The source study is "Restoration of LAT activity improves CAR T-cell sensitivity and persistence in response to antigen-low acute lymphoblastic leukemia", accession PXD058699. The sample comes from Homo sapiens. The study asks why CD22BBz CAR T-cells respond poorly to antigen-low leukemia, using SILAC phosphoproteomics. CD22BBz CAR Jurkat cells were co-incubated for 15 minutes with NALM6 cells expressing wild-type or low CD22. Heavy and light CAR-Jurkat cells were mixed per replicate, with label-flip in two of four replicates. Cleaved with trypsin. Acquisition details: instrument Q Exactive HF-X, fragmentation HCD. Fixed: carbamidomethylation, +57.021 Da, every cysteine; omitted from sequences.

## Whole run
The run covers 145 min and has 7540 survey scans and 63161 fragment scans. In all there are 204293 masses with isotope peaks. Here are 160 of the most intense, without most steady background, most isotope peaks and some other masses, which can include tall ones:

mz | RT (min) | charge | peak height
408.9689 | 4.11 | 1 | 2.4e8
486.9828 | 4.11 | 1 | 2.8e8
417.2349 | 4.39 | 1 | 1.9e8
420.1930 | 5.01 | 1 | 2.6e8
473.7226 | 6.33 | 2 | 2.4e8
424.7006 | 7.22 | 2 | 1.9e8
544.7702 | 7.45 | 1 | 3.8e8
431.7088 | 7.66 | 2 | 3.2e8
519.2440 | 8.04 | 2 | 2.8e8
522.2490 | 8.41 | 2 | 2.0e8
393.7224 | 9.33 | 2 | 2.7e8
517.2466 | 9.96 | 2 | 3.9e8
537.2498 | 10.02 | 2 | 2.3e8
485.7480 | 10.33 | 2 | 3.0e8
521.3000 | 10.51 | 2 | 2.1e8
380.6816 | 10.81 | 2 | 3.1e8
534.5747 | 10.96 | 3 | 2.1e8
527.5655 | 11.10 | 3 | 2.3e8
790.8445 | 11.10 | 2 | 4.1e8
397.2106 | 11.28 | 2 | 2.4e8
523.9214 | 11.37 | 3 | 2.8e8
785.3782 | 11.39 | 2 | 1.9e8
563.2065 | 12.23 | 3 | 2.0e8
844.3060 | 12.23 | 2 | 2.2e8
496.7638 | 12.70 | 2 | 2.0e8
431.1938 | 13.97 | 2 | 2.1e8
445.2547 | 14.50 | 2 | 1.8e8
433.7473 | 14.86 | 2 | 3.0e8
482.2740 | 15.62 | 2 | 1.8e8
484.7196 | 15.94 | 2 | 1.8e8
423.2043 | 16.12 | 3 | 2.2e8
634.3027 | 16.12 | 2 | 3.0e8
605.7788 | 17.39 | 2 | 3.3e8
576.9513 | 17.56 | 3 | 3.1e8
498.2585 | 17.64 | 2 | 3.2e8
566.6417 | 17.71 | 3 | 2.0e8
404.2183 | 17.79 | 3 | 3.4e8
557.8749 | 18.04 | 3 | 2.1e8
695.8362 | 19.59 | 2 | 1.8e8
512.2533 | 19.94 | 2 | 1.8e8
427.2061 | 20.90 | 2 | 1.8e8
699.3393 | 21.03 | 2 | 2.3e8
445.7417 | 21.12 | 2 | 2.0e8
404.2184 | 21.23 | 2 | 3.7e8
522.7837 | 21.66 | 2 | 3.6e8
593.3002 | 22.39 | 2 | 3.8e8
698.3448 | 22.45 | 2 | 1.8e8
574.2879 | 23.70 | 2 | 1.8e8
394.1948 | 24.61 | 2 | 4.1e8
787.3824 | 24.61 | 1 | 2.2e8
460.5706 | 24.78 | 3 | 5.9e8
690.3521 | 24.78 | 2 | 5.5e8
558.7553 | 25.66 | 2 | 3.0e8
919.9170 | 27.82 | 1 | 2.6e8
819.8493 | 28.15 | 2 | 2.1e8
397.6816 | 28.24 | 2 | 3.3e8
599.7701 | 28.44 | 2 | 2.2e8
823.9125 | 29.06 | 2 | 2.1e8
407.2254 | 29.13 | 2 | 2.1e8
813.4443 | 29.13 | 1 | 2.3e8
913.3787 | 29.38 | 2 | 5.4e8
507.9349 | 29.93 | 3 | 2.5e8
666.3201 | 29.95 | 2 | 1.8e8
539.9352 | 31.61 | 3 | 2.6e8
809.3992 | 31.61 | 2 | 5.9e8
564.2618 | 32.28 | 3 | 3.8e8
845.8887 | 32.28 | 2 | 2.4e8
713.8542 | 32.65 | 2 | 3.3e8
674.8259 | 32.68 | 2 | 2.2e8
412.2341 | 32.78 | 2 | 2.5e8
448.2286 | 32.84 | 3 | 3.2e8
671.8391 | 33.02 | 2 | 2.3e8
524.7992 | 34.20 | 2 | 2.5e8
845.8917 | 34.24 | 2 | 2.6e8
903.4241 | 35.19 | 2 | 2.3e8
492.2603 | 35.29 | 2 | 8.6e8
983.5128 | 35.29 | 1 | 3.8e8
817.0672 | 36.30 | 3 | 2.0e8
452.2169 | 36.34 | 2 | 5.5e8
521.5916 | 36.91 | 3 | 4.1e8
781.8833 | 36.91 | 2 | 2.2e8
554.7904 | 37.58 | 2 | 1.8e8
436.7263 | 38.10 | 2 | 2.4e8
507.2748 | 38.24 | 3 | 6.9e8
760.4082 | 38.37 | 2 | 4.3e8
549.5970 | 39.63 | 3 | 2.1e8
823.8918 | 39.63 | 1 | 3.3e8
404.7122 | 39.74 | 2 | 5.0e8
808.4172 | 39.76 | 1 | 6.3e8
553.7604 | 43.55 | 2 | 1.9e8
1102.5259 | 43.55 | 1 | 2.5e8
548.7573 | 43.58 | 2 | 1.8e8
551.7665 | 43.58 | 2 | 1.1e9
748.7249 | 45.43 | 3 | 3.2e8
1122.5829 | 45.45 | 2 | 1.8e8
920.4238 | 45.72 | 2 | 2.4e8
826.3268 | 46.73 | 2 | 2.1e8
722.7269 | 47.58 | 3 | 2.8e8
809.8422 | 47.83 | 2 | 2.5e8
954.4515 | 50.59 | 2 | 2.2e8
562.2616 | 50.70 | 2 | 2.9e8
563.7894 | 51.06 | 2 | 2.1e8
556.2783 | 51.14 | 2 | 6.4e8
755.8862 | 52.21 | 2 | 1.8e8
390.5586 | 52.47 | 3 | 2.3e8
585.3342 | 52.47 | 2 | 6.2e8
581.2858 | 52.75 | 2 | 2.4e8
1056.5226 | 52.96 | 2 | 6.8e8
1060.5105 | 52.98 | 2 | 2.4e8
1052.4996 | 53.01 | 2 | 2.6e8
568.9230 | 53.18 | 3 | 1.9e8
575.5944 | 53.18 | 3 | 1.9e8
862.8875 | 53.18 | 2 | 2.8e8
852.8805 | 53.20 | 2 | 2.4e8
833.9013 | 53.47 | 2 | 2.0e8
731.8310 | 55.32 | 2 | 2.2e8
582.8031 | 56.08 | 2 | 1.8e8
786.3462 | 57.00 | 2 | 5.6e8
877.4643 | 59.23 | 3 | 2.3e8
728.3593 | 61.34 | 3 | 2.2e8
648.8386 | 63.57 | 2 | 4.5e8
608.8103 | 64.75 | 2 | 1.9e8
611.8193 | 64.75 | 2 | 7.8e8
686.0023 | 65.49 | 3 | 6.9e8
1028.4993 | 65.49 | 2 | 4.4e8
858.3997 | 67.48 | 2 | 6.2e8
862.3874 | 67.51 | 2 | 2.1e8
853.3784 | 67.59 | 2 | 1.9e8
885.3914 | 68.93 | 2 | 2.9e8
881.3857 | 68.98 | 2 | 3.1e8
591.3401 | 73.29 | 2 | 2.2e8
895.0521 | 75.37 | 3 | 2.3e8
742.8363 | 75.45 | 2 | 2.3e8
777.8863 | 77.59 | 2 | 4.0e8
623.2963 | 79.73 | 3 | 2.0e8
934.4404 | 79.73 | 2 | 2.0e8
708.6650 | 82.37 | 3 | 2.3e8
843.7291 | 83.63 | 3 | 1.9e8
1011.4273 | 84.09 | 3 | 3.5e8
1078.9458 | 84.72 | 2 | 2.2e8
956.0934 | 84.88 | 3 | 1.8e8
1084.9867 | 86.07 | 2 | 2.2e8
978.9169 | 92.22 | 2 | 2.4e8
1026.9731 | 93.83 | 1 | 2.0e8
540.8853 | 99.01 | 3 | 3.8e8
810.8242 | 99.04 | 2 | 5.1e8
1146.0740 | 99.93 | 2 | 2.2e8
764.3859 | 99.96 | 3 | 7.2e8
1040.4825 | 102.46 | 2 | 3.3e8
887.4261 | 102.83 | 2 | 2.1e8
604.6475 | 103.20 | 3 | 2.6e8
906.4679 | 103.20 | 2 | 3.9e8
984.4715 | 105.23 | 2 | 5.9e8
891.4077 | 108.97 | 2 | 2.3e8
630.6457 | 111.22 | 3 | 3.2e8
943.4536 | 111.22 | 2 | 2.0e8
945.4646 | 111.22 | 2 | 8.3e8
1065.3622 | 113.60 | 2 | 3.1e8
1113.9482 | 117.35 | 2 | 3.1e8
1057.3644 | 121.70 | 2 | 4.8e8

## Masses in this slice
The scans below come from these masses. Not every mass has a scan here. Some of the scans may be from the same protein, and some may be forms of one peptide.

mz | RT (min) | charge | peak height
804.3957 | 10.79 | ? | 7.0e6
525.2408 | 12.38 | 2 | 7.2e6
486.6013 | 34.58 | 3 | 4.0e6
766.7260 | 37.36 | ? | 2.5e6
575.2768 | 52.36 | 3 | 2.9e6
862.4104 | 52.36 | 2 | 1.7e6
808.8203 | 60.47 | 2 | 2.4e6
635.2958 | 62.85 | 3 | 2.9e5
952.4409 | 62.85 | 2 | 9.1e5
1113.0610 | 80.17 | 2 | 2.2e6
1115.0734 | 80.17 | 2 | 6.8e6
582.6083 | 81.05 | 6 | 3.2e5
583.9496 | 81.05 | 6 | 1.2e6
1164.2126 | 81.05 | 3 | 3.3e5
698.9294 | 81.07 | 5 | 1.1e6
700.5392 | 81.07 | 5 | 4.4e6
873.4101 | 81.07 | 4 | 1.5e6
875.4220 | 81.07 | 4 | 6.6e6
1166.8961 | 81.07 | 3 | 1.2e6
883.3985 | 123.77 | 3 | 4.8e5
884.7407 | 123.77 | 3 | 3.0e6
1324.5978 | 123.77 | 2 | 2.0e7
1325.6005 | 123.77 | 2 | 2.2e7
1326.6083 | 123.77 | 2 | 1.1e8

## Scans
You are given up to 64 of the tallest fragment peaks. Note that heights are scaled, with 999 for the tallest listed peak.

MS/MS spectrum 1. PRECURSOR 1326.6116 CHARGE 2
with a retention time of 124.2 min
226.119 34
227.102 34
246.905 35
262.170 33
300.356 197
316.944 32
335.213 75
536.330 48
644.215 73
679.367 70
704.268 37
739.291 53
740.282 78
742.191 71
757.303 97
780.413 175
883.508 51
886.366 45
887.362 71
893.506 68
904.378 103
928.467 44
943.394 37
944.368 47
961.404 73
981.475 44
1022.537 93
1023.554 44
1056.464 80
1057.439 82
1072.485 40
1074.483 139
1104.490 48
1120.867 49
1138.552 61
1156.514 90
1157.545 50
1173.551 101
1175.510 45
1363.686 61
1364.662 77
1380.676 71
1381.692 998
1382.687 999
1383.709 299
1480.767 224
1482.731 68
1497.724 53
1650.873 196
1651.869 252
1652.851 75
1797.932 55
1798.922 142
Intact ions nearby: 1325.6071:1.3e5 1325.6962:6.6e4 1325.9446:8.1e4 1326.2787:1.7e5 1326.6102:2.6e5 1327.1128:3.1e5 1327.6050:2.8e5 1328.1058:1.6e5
Fragment annotation:
679.367 → y6
780.413 → y7
893.506 → y8
1022.537 → y9
1381.692 → y12
1480.767 → y13
1650.873 → y15
1797.932 → y16
742.191 → b6
262.170 → y2-NH3
1363.686 → y12-H2O
1364.662 → y12-NH3
644.215 → b6-H3PO4
757.303 → b7-H3PO4
904.378 → b8-H3PO4
961.404 → b9-H3PO4
1074.483 → b10-H3PO4
1173.551 → b11-H3PO4
1382.687 → y12 iso1
1651.869 → y15 iso1
Leading candidate: S[Phospho]ESNEDLFGLVPFDEITGSQQQK[Label:2H(4)]
Posterior probability: 0.70
Other contenders: SES[Phospho]NEDLFGLVPFDEITGSQQQK[Label:2H(4)] (prob. 0.20)

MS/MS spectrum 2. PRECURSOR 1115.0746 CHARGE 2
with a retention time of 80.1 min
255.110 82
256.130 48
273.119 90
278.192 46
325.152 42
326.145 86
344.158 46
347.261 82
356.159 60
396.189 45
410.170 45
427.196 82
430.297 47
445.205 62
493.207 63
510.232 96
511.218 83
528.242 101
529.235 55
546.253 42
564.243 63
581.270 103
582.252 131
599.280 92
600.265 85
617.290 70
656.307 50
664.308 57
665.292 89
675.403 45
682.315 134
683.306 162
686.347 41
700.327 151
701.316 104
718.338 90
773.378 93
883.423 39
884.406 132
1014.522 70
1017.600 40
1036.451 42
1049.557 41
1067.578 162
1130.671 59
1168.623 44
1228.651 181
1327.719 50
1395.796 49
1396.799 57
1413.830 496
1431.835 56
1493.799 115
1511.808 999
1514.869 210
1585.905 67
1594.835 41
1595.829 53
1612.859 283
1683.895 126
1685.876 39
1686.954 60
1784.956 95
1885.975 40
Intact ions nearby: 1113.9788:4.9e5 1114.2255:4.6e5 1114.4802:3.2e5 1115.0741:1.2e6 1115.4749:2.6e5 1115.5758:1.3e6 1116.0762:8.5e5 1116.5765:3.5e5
Fragment annotation:
347.261 → y3
686.347 → y6
773.378 → y7
1014.522 → y9
1228.651 → y11
1327.719 → y12
1511.808 → y14
1612.859 → y15
1683.895 → y16
1784.956 → y17
1885.975 → y18
273.119 → b3
344.158 → b4
445.205 → b5
546.253 → b6
617.290 → b7
718.338 → b8
430.297 → y4-H3PO4
675.403 → y7-H3PO4
883.423 → y8-H2O
1017.600 → y10-H3PO4
1130.671 → y11-H3PO4
1413.830 → y14-H3PO4
1493.799 → y14-H2O
1514.869 → y15-H3PO4
1594.835 → y15-H2O
1595.829 → y15-NH3
1585.905 → y16-H3PO4
1686.954 → y17-H3PO4
255.110 → b3-H2O
326.145 → b4-H2O
427.196 → b5-H2O
528.242 → b6-H2O
599.280 → b7-H2O
600.265 → b7-NH3
700.327 → b8-H2O
701.316 → b8-NH3
884.406 → b10-H2O
Leading candidate: ANSATTATPSVLTIQSSAT[Phospho]PVK[Label:2H(4)]
Posterior probability: 0.90
Other contenders: ANSATTATPSVLTIQSS[Phospho]ATPVK[Label:2H(4)] (prob. 0.05)

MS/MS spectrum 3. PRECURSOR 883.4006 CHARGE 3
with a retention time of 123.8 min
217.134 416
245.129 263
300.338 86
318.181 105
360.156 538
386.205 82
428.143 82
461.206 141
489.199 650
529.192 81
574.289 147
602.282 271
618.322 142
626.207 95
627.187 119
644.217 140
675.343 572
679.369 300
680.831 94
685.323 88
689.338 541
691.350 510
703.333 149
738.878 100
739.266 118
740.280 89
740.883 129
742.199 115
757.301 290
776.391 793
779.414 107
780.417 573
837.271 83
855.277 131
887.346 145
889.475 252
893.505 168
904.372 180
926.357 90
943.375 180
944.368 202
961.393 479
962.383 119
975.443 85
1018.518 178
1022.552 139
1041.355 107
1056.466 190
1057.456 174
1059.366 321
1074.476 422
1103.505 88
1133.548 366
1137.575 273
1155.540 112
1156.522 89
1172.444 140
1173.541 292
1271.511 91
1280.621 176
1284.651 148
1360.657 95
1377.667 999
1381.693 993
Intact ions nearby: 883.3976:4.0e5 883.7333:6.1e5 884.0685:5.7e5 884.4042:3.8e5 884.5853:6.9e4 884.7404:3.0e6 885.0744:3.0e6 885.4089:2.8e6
Fragment annotation:
618.322 → y5
675.343 → y6
776.391 → y7
889.475 → y8
1018.518 → y9
1133.548 → y10
1280.621 → y11
1377.667 → y12
689.338 → y12²⁺
738.878 → y13²⁺
742.199 → b6
855.277 → b7
1059.366 → b9
1172.444 → b10
1271.511 → b11
386.205 → y3-NH3
1360.657 → y12-NH3
680.831 → y12-NH3²⁺
529.192 → b5-H3PO4
644.217 → b6-H3PO4
757.301 → b7-H3PO4
837.271 → b7-H2O
904.372 → b8-H3PO4
961.393 → b9-H3PO4
1041.355 → b9-H2O
1074.476 → b10-H3PO4
1173.541 → b11-H3PO4
217.134 → int PF-CO
245.129 → int PF
318.181 → int LFG
360.156 → int PFD
489.199 → int PFDE
602.282 → int PFDEI
703.333 → int PFDEIT
Leading candidate: S[Phospho]ESNEDLFGLVPFDEITGSQQQK
Posterior probability: 0.85
Other contenders: SES[Phospho]NEDLFGLVPFDEITGSQQQK (prob. 0.15)

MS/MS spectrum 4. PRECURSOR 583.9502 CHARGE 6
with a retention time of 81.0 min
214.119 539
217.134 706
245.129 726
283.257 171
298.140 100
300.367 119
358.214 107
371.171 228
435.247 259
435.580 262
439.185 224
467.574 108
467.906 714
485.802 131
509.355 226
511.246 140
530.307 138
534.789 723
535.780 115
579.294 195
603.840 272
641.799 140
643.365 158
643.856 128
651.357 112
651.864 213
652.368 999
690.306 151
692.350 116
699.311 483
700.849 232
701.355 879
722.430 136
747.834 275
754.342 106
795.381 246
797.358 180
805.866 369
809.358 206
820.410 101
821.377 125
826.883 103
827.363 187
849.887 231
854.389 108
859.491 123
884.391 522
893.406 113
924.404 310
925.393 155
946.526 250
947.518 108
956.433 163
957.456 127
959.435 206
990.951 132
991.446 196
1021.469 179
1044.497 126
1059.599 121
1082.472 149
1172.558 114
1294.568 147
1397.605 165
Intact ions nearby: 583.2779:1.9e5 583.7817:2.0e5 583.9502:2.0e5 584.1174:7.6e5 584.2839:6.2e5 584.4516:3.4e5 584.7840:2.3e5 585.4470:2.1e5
Fragment annotation:
283.257 → y2
509.355 → y4
245.129 → y6³⁺
820.410 → y7
957.456 → y8
1044.497 → y9
579.294 → y10²⁺
701.355 → y12²⁺
467.906 → y12³⁺
214.119 → b2
1172.558 → b11
805.866 → b15²⁺
854.389 → b16²⁺
956.433 → b18²⁺
722.430 → y7-H3PO4
859.491 → y8-H3PO4
946.526 → y9-H3PO4
1059.599 → y10-H3PO4
530.307 → y10-H3PO4²⁺
603.840 → y11-H3PO4²⁺
652.368 → y12-H3PO4²⁺
692.350 → y12-H2O²⁺
511.246 → b5-H2O
797.358 → b15-NH3²⁺
990.951 → b19-H2O²⁺
991.446 → b19-NH3²⁺
358.214 → int PFI
439.185 → int PPED
Leading candidate: NVDSLSAPHNHPPEDPFGSVPFISHSGS[Phospho]PEK[Label:2H(4)]K[Label:2H(4)]
Posterior probability: 0.80
Other contenders: NVDSLSAPHNHPPEDPFGSVPFISHS[Phospho]GSPEK[Label:2H(4)]K[Label:2H(4)] (prob. 0.10)

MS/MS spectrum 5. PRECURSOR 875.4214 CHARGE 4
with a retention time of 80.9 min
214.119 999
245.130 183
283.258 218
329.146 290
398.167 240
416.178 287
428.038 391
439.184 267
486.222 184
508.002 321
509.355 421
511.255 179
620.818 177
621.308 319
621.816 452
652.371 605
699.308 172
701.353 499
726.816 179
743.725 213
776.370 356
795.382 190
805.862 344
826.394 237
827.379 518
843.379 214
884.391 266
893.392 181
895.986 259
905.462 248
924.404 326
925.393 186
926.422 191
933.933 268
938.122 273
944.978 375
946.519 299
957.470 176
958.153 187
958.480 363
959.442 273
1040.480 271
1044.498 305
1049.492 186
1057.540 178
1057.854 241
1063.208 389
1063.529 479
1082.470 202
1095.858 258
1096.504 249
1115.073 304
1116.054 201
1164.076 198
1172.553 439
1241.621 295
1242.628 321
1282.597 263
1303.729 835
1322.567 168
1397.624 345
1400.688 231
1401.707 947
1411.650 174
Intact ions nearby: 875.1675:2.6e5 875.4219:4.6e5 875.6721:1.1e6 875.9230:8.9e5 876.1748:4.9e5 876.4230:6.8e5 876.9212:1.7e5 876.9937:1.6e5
Fragment annotation:
283.258 → y2
509.355 → y4
245.130 → y6³⁺
957.470 → y8
1044.498 → y9
1401.707 → y12
701.353 → y12²⁺
944.978 → y17²⁺
1164.076 → y21²⁺
776.370 → y21³⁺
938.122 → y25³⁺
1095.858 → y30³⁺
214.119 → b2
329.146 → b3
416.178 → b4
1172.553 → b11
805.862 → b15²⁺
1049.492 → b20²⁺
946.519 → y9-H3PO4
1303.729 → y12-H3PO4
652.371 → y12-H3PO4²⁺
895.986 → y17-H3PO4²⁺
1115.073 → y21-H3PO4²⁺
398.167 → b4-H2O
511.255 → b5-H2O
1040.480 → b20-H2O²⁺
439.184 → int PPED
486.222 → int PHNH
Leading candidate: NVDSLSAPHNHPPEDPFGSVPFISHSGS[Phospho]PEK[Label:2H(4)]K[Label:2H(4)]
Posterior probability: 0.75
Other contenders: NVDSLSAPHNHPPEDPFGSVPFISHS[Phospho]GSPEK[Label:2H(4)]K[Label:2H(4)] (prob. 0.10)

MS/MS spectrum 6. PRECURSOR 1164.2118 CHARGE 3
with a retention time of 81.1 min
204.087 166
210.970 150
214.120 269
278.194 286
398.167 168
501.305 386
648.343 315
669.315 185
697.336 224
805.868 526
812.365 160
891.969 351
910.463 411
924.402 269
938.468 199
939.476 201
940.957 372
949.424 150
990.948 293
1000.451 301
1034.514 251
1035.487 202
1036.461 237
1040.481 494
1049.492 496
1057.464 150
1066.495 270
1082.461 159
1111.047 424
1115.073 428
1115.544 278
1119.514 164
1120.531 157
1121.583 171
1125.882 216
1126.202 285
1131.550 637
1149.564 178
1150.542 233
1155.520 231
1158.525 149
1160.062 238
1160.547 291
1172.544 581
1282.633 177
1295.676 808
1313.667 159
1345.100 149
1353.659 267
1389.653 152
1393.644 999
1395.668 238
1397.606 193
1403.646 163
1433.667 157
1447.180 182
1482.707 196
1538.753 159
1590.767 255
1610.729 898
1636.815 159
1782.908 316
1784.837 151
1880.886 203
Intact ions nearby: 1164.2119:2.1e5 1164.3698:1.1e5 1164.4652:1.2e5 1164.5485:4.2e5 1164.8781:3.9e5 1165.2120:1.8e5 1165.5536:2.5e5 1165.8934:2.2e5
Fragment annotation:
501.305 → y4
812.365 → y7
949.424 → y8
1036.461 → y9
1393.644 → y12
697.336 → y12²⁺
1880.886 → y17
940.957 → y17²⁺
1160.062 → y21²⁺
1126.202 → y31³⁺
214.120 → b2
1035.487 → b10
1172.544 → b11
1610.729 → b15
805.868 → b15²⁺
1049.492 → b20²⁺
938.468 → y9-H3PO4
1295.676 → y12-H3PO4
648.343 → y12-H3PO4²⁺
1782.908 → y17-H3PO4
891.969 → y17-H3PO4²⁺
1111.047 → y21-H3PO4²⁺
1345.100 → y24-H2O²⁺
1353.659 → y25-H3PO4²⁺
398.167 → b4-H2O
669.315 → b7-H2O
1155.520 → b11-NH3
990.948 → b19-H2O²⁺
1040.481 → b20-H2O²⁺
1403.646 → b27-NH3²⁺
1131.550 → precursor-H3PO4³⁺
1158.525 → precursor-NH3³⁺
939.476 → y9-H3PO4 iso1
Leading candidate: NVDSLSAPHNHPPEDPFGSVPFISHSGS[Phospho]PEKK
Posterior probability: 0.85
Other contenders: NVDSLSAPHNHPPEDPFGSVPFISHS[Phospho]GSPEKK (prob. 0.05)

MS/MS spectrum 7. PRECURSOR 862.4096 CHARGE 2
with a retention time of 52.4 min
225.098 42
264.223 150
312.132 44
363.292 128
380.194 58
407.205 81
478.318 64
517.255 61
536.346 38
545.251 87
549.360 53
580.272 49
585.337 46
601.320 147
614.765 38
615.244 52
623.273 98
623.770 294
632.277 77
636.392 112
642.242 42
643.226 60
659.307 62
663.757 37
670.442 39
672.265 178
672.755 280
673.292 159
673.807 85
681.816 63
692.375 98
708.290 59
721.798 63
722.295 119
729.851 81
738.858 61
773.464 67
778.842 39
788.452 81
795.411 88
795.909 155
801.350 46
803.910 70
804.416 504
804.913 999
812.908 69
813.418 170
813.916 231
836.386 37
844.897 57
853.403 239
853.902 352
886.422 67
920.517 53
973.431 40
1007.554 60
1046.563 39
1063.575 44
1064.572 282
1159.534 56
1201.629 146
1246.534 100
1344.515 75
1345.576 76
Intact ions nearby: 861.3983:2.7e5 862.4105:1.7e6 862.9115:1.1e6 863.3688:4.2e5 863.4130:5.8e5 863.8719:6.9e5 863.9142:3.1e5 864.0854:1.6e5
Fragment annotation:
264.223 → y2
363.292 → y3
478.318 → y4
549.360 → y5
636.392 → y6
920.517 → y8
1007.554 → y9
1064.572 → y10
1201.629 → y11
601.320 → y11²⁺
1046.563 → y10-H2O
692.375 → y13-H3PO4²⁺
225.098 → b2-H2O
312.132 → b3-H3PO4
642.242 → b5-H2O
643.226 → b5-NH3
615.244 → b11-NH3²⁺
1344.515 → b12-NH3
632.277 → b12-H3PO4²⁺
672.265 → b12-H2O²⁺
672.755 → b12-NH3²⁺
681.816 → b13-H3PO4²⁺
721.798 → b13-H2O²⁺
722.295 → b13-NH3²⁺
813.418 → precursor-H3PO4²⁺
853.403 → precursor-H2O²⁺
853.902 → precursor-NH3²⁺
813.916 → precursor-H3PO4²⁺ iso1
Leading candidate: QNS[Phospho]LHGSFHSADVLK[Label:2H(4)]
Posterior probability: 0.99

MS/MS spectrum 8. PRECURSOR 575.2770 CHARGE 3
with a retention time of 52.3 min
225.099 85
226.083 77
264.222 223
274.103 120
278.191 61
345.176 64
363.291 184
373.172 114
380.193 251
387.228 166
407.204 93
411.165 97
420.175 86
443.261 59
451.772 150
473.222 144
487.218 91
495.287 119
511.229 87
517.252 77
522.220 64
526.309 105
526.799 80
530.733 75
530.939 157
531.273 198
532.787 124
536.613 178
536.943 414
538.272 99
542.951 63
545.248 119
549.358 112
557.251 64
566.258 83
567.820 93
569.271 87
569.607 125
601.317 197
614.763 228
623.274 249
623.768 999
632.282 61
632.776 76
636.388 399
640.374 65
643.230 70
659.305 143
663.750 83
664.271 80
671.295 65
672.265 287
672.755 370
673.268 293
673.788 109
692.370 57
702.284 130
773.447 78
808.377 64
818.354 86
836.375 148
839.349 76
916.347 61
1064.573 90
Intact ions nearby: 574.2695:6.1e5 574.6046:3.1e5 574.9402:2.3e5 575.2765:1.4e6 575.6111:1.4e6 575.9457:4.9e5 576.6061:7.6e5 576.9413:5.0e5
Same neutral mass as scan 7, at another charge and at about the same time. The peaks in common include that scan's y2, y3, y5, y6, y10 and y11²⁺.
Fragment annotation:
264.222 → y2
363.291 → y3
549.358 → y5
636.388 → y6
773.447 → y7
387.228 → y7²⁺
1064.573 → y10
532.787 → y10²⁺
601.317 → y11²⁺
692.370 → y13-H3PO4²⁺
225.099 → b2-H2O
226.083 → b2-NH3
643.230 → b5-NH3
632.282 → b12-H3PO4²⁺
672.265 → b12-H2O²⁺
672.755 → b12-NH3²⁺
569.271 → precursor-H2O³⁺
569.607 → precursor-NH3³⁺
274.103 → int SAD
373.172 → int SADV
411.165 → int HSAD
Leading candidate: QNS[Phospho]LHGSFHSADVLK[Label:2H(4)]
Posterior probability: 0.99

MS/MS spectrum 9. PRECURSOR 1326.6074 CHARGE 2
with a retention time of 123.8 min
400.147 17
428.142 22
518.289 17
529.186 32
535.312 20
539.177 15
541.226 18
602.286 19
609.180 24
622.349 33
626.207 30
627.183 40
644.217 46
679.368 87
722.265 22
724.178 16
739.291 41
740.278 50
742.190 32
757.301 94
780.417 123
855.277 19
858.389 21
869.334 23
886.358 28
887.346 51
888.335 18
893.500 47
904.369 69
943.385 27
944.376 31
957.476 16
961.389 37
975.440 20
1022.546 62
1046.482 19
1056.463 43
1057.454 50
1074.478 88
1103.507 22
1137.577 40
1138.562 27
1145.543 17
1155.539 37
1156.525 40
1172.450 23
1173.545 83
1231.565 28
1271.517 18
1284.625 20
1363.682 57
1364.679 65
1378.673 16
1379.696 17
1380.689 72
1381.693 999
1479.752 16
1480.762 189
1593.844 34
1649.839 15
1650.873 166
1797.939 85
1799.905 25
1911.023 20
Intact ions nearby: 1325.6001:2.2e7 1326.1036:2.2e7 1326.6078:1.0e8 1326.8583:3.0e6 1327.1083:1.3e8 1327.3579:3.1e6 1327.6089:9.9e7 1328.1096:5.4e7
Compared with scan 3, the neutral mass is about 4.02 Da heavier. The peaks in common include scan 3's b6, b7, b10 and b11. Moved by the same mass: that scan's y5 to 622.349, y6 to 679.368, y7 to 780.417, y8 to 893.500, y9 to 1022.546.
Fragment annotation:
535.312 → y4
622.349 → y5
679.368 → y6
780.417 → y7
893.500 → y8
1022.546 → y9
1137.577 → y10
1284.625 → y11
1381.693 → y12
1480.762 → y13
1593.844 → y14
1650.873 → y15
1797.939 → y16
1911.023 → y17
742.190 → b6
855.277 → b7
1172.450 → b10
1271.517 → b11
518.289 → y4-NH3
1363.682 → y12-H2O
1364.679 → y12-NH3
400.147 → b4-H3PO4
529.186 → b5-H3PO4
644.217 → b6-H3PO4
724.178 → b6-H2O
757.301 → b7-H3PO4
904.369 → b8-H3PO4
961.389 → b9-H3PO4
1074.478 → b10-H3PO4
1173.545 → b11-H3PO4
602.286 → int PFDEI
Leading candidate: SES[Phospho]NEDLFGLVPFDEITGSQQQK[Label:2H(4)]
Posterior probability: 0.60
Other contenders: S[Phospho]ESNEDLFGLVPFDEITGSQQQK[Label:2H(4)] (prob. 0.40)

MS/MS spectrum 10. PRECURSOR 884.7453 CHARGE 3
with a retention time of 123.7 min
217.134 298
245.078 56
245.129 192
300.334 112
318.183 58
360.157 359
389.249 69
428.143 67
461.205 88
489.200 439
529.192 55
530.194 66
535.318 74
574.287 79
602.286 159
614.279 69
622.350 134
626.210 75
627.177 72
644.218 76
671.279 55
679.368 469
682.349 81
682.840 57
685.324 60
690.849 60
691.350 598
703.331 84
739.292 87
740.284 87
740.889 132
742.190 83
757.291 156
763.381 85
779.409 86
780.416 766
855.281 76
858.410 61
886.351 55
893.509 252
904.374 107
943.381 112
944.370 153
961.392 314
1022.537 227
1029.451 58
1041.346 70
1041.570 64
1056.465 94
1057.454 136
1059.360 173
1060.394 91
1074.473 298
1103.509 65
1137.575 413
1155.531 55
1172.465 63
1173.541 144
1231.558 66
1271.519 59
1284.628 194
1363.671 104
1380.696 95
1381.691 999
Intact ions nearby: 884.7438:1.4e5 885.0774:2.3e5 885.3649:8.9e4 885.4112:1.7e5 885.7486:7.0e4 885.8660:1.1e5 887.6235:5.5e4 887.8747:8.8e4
Against scan 3, the neutral mass is about 4.03 Da heavier. The peaks in common include that scan's b6, b7, b9, b10 and b11. Moved by the same mass: that scan's y5 to 622.350, y6 to 679.368, y7 to 780.416, y8 to 893.509, y9 to 1022.537.
Fragment annotation:
535.318 → y4
622.350 → y5
679.368 → y6
780.416 → y7
893.509 → y8
1022.537 → y9
1137.575 → y10
1284.628 → y11
1381.691 → y12
691.350 → y12²⁺
740.889 → y13²⁺
627.177 → b5
742.190 → b6
855.281 → b7
1059.360 → b9
1172.465 → b10
1271.519 → b11
389.249 → y3-H2O
763.381 → y7-NH3
1363.671 → y12-H2O
682.349 → y12-H2O²⁺
682.840 → y12-NH3²⁺
529.192 → b5-H3PO4
644.218 → b6-H3PO4
757.291 → b7-H3PO4
904.374 → b8-H3PO4
961.392 → b9-H3PO4
1041.346 → b9-H2O
1074.473 → b10-H3PO4
1173.541 → b11-H3PO4
217.134 → int PF-CO
245.078 → int ED
245.129 → int PF
318.183 → int LFG
360.157 → int PFD
489.200 → int PFDE
602.286 → int PFDEI
703.331 → int PFDEIT
Leading candidate: S[Phospho]ESNEDLFGLVPFDEITGSQQQK[Label:2H(4)]
Posterior probability: 0.70
Other contenders: SES[Phospho]NEDLFGLVPFDEITGSQQQK[Label:2H(4)] (prob. 0.25)

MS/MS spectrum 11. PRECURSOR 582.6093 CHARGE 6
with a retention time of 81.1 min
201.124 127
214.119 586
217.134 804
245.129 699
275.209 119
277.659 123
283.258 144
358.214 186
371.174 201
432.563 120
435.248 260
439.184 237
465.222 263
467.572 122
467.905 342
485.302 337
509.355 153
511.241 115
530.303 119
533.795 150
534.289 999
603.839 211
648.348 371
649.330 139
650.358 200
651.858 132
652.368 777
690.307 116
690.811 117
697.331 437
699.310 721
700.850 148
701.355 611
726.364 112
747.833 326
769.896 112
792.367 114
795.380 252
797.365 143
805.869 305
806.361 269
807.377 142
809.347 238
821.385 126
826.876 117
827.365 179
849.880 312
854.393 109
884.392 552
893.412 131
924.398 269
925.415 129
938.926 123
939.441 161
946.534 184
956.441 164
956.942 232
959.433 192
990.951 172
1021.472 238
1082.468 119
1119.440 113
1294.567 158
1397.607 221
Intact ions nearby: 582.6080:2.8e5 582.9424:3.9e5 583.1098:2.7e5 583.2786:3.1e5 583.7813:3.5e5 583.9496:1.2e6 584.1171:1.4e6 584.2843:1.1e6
Fragment annotation:
275.209 → y2
697.331 → y12²⁺
465.222 → y12³⁺
214.119 → b2
805.869 → b15²⁺
854.393 → b16²⁺
956.441 → b18²⁺
648.348 → y12-H3PO4²⁺
990.951 → b19-H2O²⁺
956.942 → b18²⁺ iso1
Leading candidate: NVDSLSAPHNHPPEDPFGSVPFISHSGS[Phospho]PEKK
Posterior probability: 0.40
Other contenders: NVDSLSAPHNHPPEDPFGSVPFISHS[Phospho]GSPEKK (prob. 0.10); NVDSLSAPHNHPPEDPFGSVPFIS[Phospho]HSGSPEKK (prob. 0.05)

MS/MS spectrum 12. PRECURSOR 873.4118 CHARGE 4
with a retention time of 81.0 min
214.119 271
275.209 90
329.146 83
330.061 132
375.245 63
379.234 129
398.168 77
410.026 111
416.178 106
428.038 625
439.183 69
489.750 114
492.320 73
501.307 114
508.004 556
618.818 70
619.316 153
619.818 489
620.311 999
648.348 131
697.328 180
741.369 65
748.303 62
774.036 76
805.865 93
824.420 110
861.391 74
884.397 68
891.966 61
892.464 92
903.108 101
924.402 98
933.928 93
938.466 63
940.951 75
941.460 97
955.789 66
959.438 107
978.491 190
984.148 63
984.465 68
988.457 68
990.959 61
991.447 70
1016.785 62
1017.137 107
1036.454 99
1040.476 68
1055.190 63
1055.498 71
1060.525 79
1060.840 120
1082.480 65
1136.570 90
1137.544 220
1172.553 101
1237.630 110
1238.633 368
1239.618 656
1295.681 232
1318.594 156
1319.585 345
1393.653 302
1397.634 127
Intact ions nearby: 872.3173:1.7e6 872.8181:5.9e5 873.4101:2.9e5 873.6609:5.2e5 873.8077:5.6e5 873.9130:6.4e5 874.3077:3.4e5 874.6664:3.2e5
Same neutral mass as scan 6, in a different charge state and at about the same time. Recurring here: that scan's b2, b11, b15²⁺, y4, y9, y12, y12²⁺ and y17²⁺.
Fragment annotation:
275.209 → y2
501.307 → y4
1036.454 → y9
1393.653 → y12
697.328 → y12²⁺
940.951 → y17²⁺
214.119 → b2
329.146 → b3
416.178 → b4
1172.553 → b11
805.865 → b15²⁺
938.466 → y9-H3PO4
1295.681 → y12-H3PO4
648.348 → y12-H3PO4²⁺
891.966 → y17-H3PO4²⁺
398.168 → b4-H2O
991.447 → b19-NH3²⁺
1040.476 → b20-H2O²⁺
439.183 → int PPED
892.464 → y17-H3PO4²⁺ iso1
941.460 → y17²⁺ iso1
Leading candidate: NVDSLSAPHNHPPEDPFGSVPFISHSGS[Phospho]PEKK
Posterior probability: 0.55
Other contenders: NVDSLSAPHNHPPEDPFGSVPFISHS[Phospho]GSPEKK (prob. 0.15); NVDSLSAPHNHPPEDPFGSVPFIS[Phospho]HSGSPEKK (prob. 0.15)

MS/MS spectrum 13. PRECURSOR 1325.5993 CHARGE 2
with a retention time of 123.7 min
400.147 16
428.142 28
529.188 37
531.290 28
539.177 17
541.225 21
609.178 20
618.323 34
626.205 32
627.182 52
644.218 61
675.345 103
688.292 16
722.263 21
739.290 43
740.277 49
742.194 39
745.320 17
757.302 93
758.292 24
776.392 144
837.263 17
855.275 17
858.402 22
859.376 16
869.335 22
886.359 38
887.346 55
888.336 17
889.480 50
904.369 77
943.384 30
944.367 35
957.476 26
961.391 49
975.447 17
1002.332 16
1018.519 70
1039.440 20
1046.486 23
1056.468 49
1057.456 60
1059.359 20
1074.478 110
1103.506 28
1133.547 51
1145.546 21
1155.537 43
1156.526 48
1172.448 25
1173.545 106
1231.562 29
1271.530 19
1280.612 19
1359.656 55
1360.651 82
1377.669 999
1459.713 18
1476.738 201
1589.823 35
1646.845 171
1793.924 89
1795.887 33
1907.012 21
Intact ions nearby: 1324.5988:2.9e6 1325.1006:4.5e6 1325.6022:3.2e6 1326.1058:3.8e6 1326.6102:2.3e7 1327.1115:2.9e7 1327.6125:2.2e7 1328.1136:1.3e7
Fragment annotation:
531.290 → y4
618.323 → y5
675.345 → y6
776.392 → y7
889.480 → y8
1018.519 → y9
1133.547 → y10
1280.612 → y11
1377.669 → y12
1476.738 → y13
1589.823 → y14
1646.845 → y15
1793.924 → y16
1907.012 → y17
742.194 → b6
855.275 → b7
1172.448 → b10
1271.530 → b11
1359.656 → y12-H2O
1360.651 → y12-NH3
1459.713 → y13-NH3
400.147 → b4-H3PO4
529.188 → b5-H3PO4
644.218 → b6-H3PO4
757.302 → b7-H3PO4
837.263 → b7-H2O
904.369 → b8-H3PO4
961.391 → b9-H3PO4
1074.478 → b10-H3PO4
1173.545 → b11-H3PO4
Leading candidate: SES[Phospho]NEDLFGLVPFDEITGSQQQK as its M+2 isotope
Posterior probability: 0.55
Other contenders: S[Phospho]ESNEDLFGLVPFDEITGSQQQK as its M+2 isotope (prob. 0.40)

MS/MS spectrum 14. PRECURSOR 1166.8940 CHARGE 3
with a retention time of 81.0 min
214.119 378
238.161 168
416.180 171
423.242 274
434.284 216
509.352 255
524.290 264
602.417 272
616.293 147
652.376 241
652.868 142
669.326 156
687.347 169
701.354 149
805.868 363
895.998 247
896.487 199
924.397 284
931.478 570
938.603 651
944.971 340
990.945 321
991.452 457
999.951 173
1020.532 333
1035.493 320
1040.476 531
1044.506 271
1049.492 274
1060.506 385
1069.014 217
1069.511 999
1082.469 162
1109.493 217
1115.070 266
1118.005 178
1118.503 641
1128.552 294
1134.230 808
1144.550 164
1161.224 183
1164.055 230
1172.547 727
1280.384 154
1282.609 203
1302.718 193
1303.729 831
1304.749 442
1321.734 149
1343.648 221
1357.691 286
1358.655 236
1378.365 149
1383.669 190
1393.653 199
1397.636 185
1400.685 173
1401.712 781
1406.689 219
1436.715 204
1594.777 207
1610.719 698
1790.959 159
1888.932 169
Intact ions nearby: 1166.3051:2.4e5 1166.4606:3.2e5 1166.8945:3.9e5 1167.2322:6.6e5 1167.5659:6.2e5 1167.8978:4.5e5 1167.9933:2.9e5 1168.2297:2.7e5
Relative to scan 6, this peptide measures about 8.05 Da heavier. The peaks in common include that scan's b2, b10, b11, b15, b15²⁺ and b20²⁺. Shifted by that mass, divided by the ion's charge: scan 6's y4 to 509.352, y9 to 1044.506, y12 to 1401.712, y12²⁺ to 701.354, y17 to 1888.932.
Fragment annotation:
509.352 → y4
1044.506 → y9
1401.712 → y12
701.354 → y12²⁺
1888.932 → y17
944.971 → y17²⁺
1164.055 → y21²⁺
1406.689 → y25²⁺
214.119 → b2
416.180 → b4
616.293 → b6
1035.493 → b10
1172.547 → b11
1610.719 → b15
805.868 → b15²⁺
999.951 → b19²⁺
1049.492 → b20²⁺
1383.669 → b26²⁺
1303.729 → y12-H3PO4
652.376 → y12-H3PO4²⁺
1790.959 → y17-H3PO4
895.998 → y17-H3PO4²⁺
1115.070 → y21-H3PO4²⁺
1357.691 → y25-H3PO4²⁺
1436.715 → y27-H3PO4²⁺
669.326 → b7-H2O
990.945 → b19-H2O²⁺
991.452 → b19-NH3²⁺
1040.476 → b20-H2O²⁺
1144.550 → a11
1134.230 → precursor-H3PO4³⁺
1161.224 → precursor-NH3³⁺
Leading candidate: NVDSLSAPHNHPPEDPFGSVPFISHSGS[Phospho]PEK[Label:2H(4)]K[Label:2H(4)]
Posterior probability: 0.60
Other contenders: NVDSLSAPHNHPPEDPFGSVPFISHS[Phospho]GSPEK[Label:2H(4)]K[Label:2H(4)] (prob. 0.20); NVDSLSAPHNHPPEDPFGSVPFIS[Phospho]HSGSPEK[Label:2H(4)]K[Label:2H(4)] (prob. 0.10)

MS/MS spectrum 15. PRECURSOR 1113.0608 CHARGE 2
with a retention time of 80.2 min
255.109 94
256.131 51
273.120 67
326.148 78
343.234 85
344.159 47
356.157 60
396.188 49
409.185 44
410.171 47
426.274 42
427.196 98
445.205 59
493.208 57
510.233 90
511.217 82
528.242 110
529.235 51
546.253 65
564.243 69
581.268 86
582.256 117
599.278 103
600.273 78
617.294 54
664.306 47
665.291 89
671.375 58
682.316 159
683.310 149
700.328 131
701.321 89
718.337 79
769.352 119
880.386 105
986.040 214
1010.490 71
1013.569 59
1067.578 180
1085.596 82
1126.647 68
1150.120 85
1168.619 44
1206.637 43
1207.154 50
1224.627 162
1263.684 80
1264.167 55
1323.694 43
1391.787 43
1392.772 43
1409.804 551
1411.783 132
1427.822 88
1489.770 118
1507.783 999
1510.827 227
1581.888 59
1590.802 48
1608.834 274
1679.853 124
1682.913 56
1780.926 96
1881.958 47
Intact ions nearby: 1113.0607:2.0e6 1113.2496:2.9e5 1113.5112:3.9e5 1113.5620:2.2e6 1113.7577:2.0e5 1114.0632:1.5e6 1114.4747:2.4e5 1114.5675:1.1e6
Relative to scan 2, this peptide measures about 4.03 Da lighter. Shared peaks include that scan's b3, b4, b5, b6, b7 and b8. Shifted by that mass: scan 2's y3 to 343.234, y6 to 682.316, y7 to 769.352, y9 to 1010.490, y11 to 1224.627.
Fragment annotation:
343.234 → y3
682.316 → y6
769.352 → y7
1010.490 → y9
1224.627 → y11
1323.694 → y12
1507.783 → y14
1608.834 → y15
1679.853 → y16
1780.926 → y17
1881.958 → y18
273.120 → b3
344.159 → b4
445.205 → b5
546.253 → b6
617.294 → b7
718.337 → b8
426.274 → y4-H3PO4
664.306 → y6-H2O
665.291 → y6-NH3
671.375 → y7-H3PO4
880.386 → y8-NH3
1013.569 → y10-H3PO4
1126.647 → y11-H3PO4
1409.804 → y14-H3PO4
1489.770 → y14-H2O
1590.802 → y15-H2O
1581.888 → y16-H3PO4
255.109 → b3-H2O
326.148 → b4-H2O
427.196 → b5-H2O
528.242 → b6-H2O
599.278 → b7-H2O
700.328 → b8-H2O
Leading candidate: ANSATTATPSVLTIQSSAT[Phospho]PVK
Posterior probability: 0.95

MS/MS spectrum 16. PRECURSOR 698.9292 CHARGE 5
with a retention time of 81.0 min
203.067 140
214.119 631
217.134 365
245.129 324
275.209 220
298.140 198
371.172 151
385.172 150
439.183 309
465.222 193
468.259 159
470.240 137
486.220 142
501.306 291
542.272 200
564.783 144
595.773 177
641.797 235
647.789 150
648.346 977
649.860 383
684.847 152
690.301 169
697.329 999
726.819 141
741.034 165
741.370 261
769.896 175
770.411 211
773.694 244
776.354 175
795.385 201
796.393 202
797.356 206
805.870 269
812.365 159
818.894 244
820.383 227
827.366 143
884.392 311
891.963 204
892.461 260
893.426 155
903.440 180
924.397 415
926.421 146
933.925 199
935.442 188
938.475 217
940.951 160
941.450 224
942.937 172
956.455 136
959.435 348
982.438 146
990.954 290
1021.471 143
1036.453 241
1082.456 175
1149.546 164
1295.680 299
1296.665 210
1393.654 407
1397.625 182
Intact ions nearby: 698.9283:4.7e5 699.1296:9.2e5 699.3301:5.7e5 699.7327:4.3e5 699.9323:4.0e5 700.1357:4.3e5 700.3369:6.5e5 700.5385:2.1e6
The same neutral mass as scan 6, in a different charge state and at about the same time. The peaks in common include that scan's b2, b15²⁺, y4, y7, y9, y12, y12²⁺ and y17²⁺.
Fragment annotation:
275.209 → y2
501.306 → y4
812.365 → y7
1036.453 → y9
1149.546 → y10
1393.654 → y12
697.329 → y12²⁺
465.222 → y12³⁺
818.894 → y15²⁺
940.951 → y17²⁺
773.694 → y21³⁺
935.442 → y25³⁺
214.119 → b2
805.870 → b15²⁺
938.475 → y9-H3PO4
1295.680 → y12-H3PO4
648.346 → y12-H3PO4²⁺
769.896 → y15-H3PO4²⁺
891.963 → y17-H3PO4²⁺
903.440 → b9-H2O
797.356 → b15-NH3²⁺
990.954 → b19-H2O²⁺
203.067 → int DS
217.134 → int PF-CO
245.129 → int PF
439.183 → int PPED
486.220 → int PHNH
892.461 → y17-H3PO4²⁺ iso1
941.450 → y17²⁺ iso1
Leading candidate: NVDSLSAPHNHPPEDPFGSVPFISHSGS[Phospho]PEKK
Posterior probability: 0.75
Other contenders: NVDSLSAPHNHPPEDPFGSVPFISHS[Phospho]GSPEKK (prob. 0.15)

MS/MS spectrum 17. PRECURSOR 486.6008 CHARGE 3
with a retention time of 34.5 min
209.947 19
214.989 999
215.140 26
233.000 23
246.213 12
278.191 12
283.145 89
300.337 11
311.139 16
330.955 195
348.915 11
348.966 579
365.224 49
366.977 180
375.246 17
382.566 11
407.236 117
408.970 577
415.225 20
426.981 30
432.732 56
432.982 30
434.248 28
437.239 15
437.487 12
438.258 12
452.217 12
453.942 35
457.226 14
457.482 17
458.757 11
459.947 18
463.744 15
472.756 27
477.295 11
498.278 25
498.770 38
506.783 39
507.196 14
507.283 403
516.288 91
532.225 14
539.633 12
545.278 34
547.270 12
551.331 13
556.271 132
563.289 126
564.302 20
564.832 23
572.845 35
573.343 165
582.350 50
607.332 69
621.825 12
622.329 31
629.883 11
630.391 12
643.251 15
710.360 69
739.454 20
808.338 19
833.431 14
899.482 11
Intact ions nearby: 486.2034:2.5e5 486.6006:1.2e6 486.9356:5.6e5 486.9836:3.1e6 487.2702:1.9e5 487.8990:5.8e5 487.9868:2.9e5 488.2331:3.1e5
Fragment annotation: none
Leading candidate: not identified

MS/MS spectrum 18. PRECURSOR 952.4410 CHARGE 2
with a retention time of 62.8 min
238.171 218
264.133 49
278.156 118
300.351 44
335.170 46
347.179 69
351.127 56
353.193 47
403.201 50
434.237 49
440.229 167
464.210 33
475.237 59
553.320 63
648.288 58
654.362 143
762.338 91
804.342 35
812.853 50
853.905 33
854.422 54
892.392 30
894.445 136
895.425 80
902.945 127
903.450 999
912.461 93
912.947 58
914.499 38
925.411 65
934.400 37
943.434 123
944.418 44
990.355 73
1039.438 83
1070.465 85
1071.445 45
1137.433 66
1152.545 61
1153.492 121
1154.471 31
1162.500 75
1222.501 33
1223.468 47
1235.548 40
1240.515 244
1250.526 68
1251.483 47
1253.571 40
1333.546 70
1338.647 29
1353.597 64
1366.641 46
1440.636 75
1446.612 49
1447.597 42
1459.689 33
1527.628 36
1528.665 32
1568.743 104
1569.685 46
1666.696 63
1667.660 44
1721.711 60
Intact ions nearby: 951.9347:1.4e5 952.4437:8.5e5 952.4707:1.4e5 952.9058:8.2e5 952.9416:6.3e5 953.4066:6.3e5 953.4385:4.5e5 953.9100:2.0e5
Fragment annotation:
238.171 → y2
353.193 → y3
440.229 → y4
553.320 → y5
654.362 → y6
914.499 → y8
278.156 → b2
990.355 → b8
1137.433 → b9
1250.526 → b10
1666.696 → b14
347.179 → b3-H3PO4
475.237 → b4-H3PO4
892.392 → b8-H3PO4
1039.438 → b9-H3PO4
1152.545 → b10-H3PO4
1253.571 → b11-H3PO4
1333.546 → b11-H2O
1446.612 → b12-H2O
1447.597 → b12-NH3
1568.743 → b14-H3PO4
903.450 → precursor-H3PO4²⁺
943.434 → precursor-H2O²⁺
Leading candidate: R[Label:13C(6)]DS[Phospho]QSSNEFLTISDSK[Label:2H(4)]
Posterior probability: 0.85
Other contenders: R[Label:13C(6)]DSQS[Phospho]SNEFLTISDSK[Label:2H(4)] (prob. 0.05); R[Label:13C(6)]DSQSS[Phospho]NEFLTISDSK[Label:2H(4)] (prob. 0.05)

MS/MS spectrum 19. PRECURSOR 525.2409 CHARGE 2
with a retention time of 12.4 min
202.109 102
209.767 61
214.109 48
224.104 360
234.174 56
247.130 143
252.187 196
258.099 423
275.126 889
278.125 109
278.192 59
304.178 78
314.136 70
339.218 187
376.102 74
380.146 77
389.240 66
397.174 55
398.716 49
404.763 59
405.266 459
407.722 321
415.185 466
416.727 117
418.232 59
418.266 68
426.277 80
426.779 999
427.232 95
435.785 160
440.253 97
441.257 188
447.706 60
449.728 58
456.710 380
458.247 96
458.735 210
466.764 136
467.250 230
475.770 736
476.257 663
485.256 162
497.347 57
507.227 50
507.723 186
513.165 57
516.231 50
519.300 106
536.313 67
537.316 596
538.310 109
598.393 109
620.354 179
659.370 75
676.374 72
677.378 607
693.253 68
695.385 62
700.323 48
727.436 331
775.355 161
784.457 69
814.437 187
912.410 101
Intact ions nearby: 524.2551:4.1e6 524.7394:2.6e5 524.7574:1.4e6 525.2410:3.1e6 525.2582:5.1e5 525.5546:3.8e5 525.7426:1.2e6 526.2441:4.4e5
Fragment annotation:
252.187 → y2
339.218 → y3
537.316 → y5
775.355 → y7
912.410 → y8
456.710 → y8²⁺
275.126 → b2
513.165 → b4
234.174 → y2-H2O
620.354 → y6-H3PO4
677.378 → y7-H3PO4
814.437 → y8-H3PO4
407.722 → y8-H3PO4²⁺
447.706 → y8-H2O²⁺
314.136 → b3-H2O
415.185 → b4-H3PO4
693.253 → b6-H2O
700.323 → b7-H3PO4
247.130 → a2
476.257 → precursor-H3PO4²⁺
516.231 → precursor-H2O²⁺
376.102 → int HGT[Phospho]
Leading candidate: HHGT[Phospho]PTSTK[Label:2H(4)]
Posterior probability: 0.99

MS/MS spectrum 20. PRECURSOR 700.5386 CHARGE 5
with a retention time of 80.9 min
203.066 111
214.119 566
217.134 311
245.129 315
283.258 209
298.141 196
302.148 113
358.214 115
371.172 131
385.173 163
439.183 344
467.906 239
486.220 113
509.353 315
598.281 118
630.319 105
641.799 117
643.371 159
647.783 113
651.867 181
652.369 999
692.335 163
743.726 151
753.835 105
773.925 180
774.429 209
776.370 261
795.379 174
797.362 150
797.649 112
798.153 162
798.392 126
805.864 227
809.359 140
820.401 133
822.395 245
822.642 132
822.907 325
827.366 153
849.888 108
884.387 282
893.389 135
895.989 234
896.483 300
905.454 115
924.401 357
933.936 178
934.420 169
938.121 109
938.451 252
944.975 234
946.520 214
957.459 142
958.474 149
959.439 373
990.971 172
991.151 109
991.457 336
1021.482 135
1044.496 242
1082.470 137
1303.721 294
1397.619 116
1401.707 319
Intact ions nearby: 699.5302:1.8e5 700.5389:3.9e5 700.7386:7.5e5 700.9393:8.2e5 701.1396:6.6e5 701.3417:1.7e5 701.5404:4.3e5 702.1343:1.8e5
Relative to scan 6, the neutral mass is about 8.04 Da heavier. The peaks in common include that scan's b2 and b15²⁺. Moved by the same mass: scan 6's y4 to 509.353, y7 to 820.401, y8 to 957.459, y9 to 1044.496, y12 to 1401.707.
Fragment annotation:
283.258 → y2
509.353 → y4
245.129 → y6³⁺
820.401 → y7
957.459 → y8
1044.496 → y9
1401.707 → y12
467.906 → y12³⁺
822.907 → y15²⁺
944.975 → y17²⁺
630.319 → y17³⁺
776.370 → y21³⁺
938.121 → y25³⁺
214.119 → b2
805.864 → b15²⁺
946.520 → y9-H3PO4
1303.721 → y12-H3PO4
652.369 → y12-H3PO4²⁺
773.925 → y15-H3PO4²⁺
895.989 → y17-H3PO4²⁺
598.281 → b6-H2O
797.362 → b15-NH3²⁺
203.066 → int DS
302.148 → int PFG
358.214 → int PFI
439.183 → int PPED
486.220 → int PHNH
774.429 → y15-H3PO4²⁺ iso1
896.483 → y17-H3PO4²⁺ iso1
938.451 → y25³⁺ iso1
Leading candidate: NVDSLSAPHNHPPEDPFGSVPFISHSGS[Phospho]PEK[Label:2H(4)]K[Label:2H(4)]
Posterior probability: 0.80
Other contenders: NVDSLSAPHNHPPEDPFGSVPFISHS[Phospho]GSPEK[Label:2H(4)]K[Label:2H(4)] (prob. 0.10)

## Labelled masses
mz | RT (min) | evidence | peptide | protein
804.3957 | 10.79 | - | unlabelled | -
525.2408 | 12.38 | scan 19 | HHGT[Phospho]PTSTK[Label:2H(4)] | BMP2K
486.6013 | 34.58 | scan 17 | unlabelled | -
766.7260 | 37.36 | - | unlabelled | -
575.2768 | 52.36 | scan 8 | QNS[Phospho]LHGSFHSADVLK[Label:2H(4)] | BMP2K
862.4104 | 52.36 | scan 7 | QNS[Phospho]LHGSFHSADVLK[Label:2H(4)] | BMP2K
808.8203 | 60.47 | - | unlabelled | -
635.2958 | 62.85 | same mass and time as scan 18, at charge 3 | R[Label:13C(6)]DS[Phospho]QSSNEFLTISDSK[Label:2H(4)] (site uncertain) | BMP2K
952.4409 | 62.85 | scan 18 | R[Label:13C(6)]DS[Phospho]QSSNEFLTISDSK[Label:2H(4)] (site uncertain) | BMP2K
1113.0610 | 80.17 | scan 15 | ANSATTATPSVLTIQSSAT[Phospho]PVK | BMP2K
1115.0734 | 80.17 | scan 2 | ANSATTATPSVLTIQSSAT[Phospho]PVK[Label:2H(4)] (site uncertain) | BMP2K
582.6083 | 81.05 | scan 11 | NVDSLSAPHNHPPEDPFGSVPFISHSGS[Phospho]PEKK (only a guess) | BMP2K, if the peptide is right
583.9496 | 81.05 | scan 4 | NVDSLSAPHNHPPEDPFGSVPFISHSGS[Phospho]PEK[Label:2H(4)]K[Label:2H(4)] (site uncertain) | BMP2K
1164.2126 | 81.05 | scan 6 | NVDSLSAPHNHPPEDPFGSVPFISHSGS[Phospho]PEKK (site uncertain) | BMP2K
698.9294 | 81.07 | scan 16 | NVDSLSAPHNHPPEDPFGSVPFISHSGS[Phospho]PEKK (site uncertain) | BMP2K
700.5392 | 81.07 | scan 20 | NVDSLSAPHNHPPEDPFGSVPFISHSGS[Phospho]PEK[Label:2H(4)]K[Label:2H(4)] (site uncertain) | BMP2K
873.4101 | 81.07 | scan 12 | NVDSLSAPHNHPPEDPFGSVPFISHSGS[Phospho]PEKK (site uncertain) | BMP2K
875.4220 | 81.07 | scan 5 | NVDSLSAPHNHPPEDPFGSVPFISHSGS[Phospho]PEK[Label:2H(4)]K[Label:2H(4)] (site uncertain) | BMP2K
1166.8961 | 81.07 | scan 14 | NVDSLSAPHNHPPEDPFGSVPFISHSGS[Phospho]PEK[Label:2H(4)]K[Label:2H(4)] (site uncertain) | BMP2K
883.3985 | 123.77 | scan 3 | S[Phospho]ESNEDLFGLVPFDEITGSQQQK (site uncertain) | BMP2K
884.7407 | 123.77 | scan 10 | S[Phospho]ESNEDLFGLVPFDEITGSQQQK[Label:2H(4)] (site uncertain) | BMP2K
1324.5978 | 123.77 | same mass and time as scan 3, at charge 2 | S[Phospho]ESNEDLFGLVPFDEITGSQQQK (site uncertain) | BMP2K
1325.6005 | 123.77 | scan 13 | SES[Phospho]NEDLFGLVPFDEITGSQQQK as its M+2 isotope (site uncertain) | BMP2K
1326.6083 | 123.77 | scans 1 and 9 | S[Phospho]ESNEDLFGLVPFDEITGSQQQK[Label:2H(4)] (site uncertain) | BMP2K

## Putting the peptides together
- Scans 1, 2, 3, 4, 5, 6, 7, 8, 9, 10, 12, 13, 14, 15, 16, 18, 19 and 20: 6 peptides of BMP-2-inducible protein kinase (BMP2K, Q9NSY1). These scans cover residues 376-397, 662-693, 947-969, 997-1005, 1027-1042 and 1105-1119 of its 1161 residues. Scan 11 may belong here too.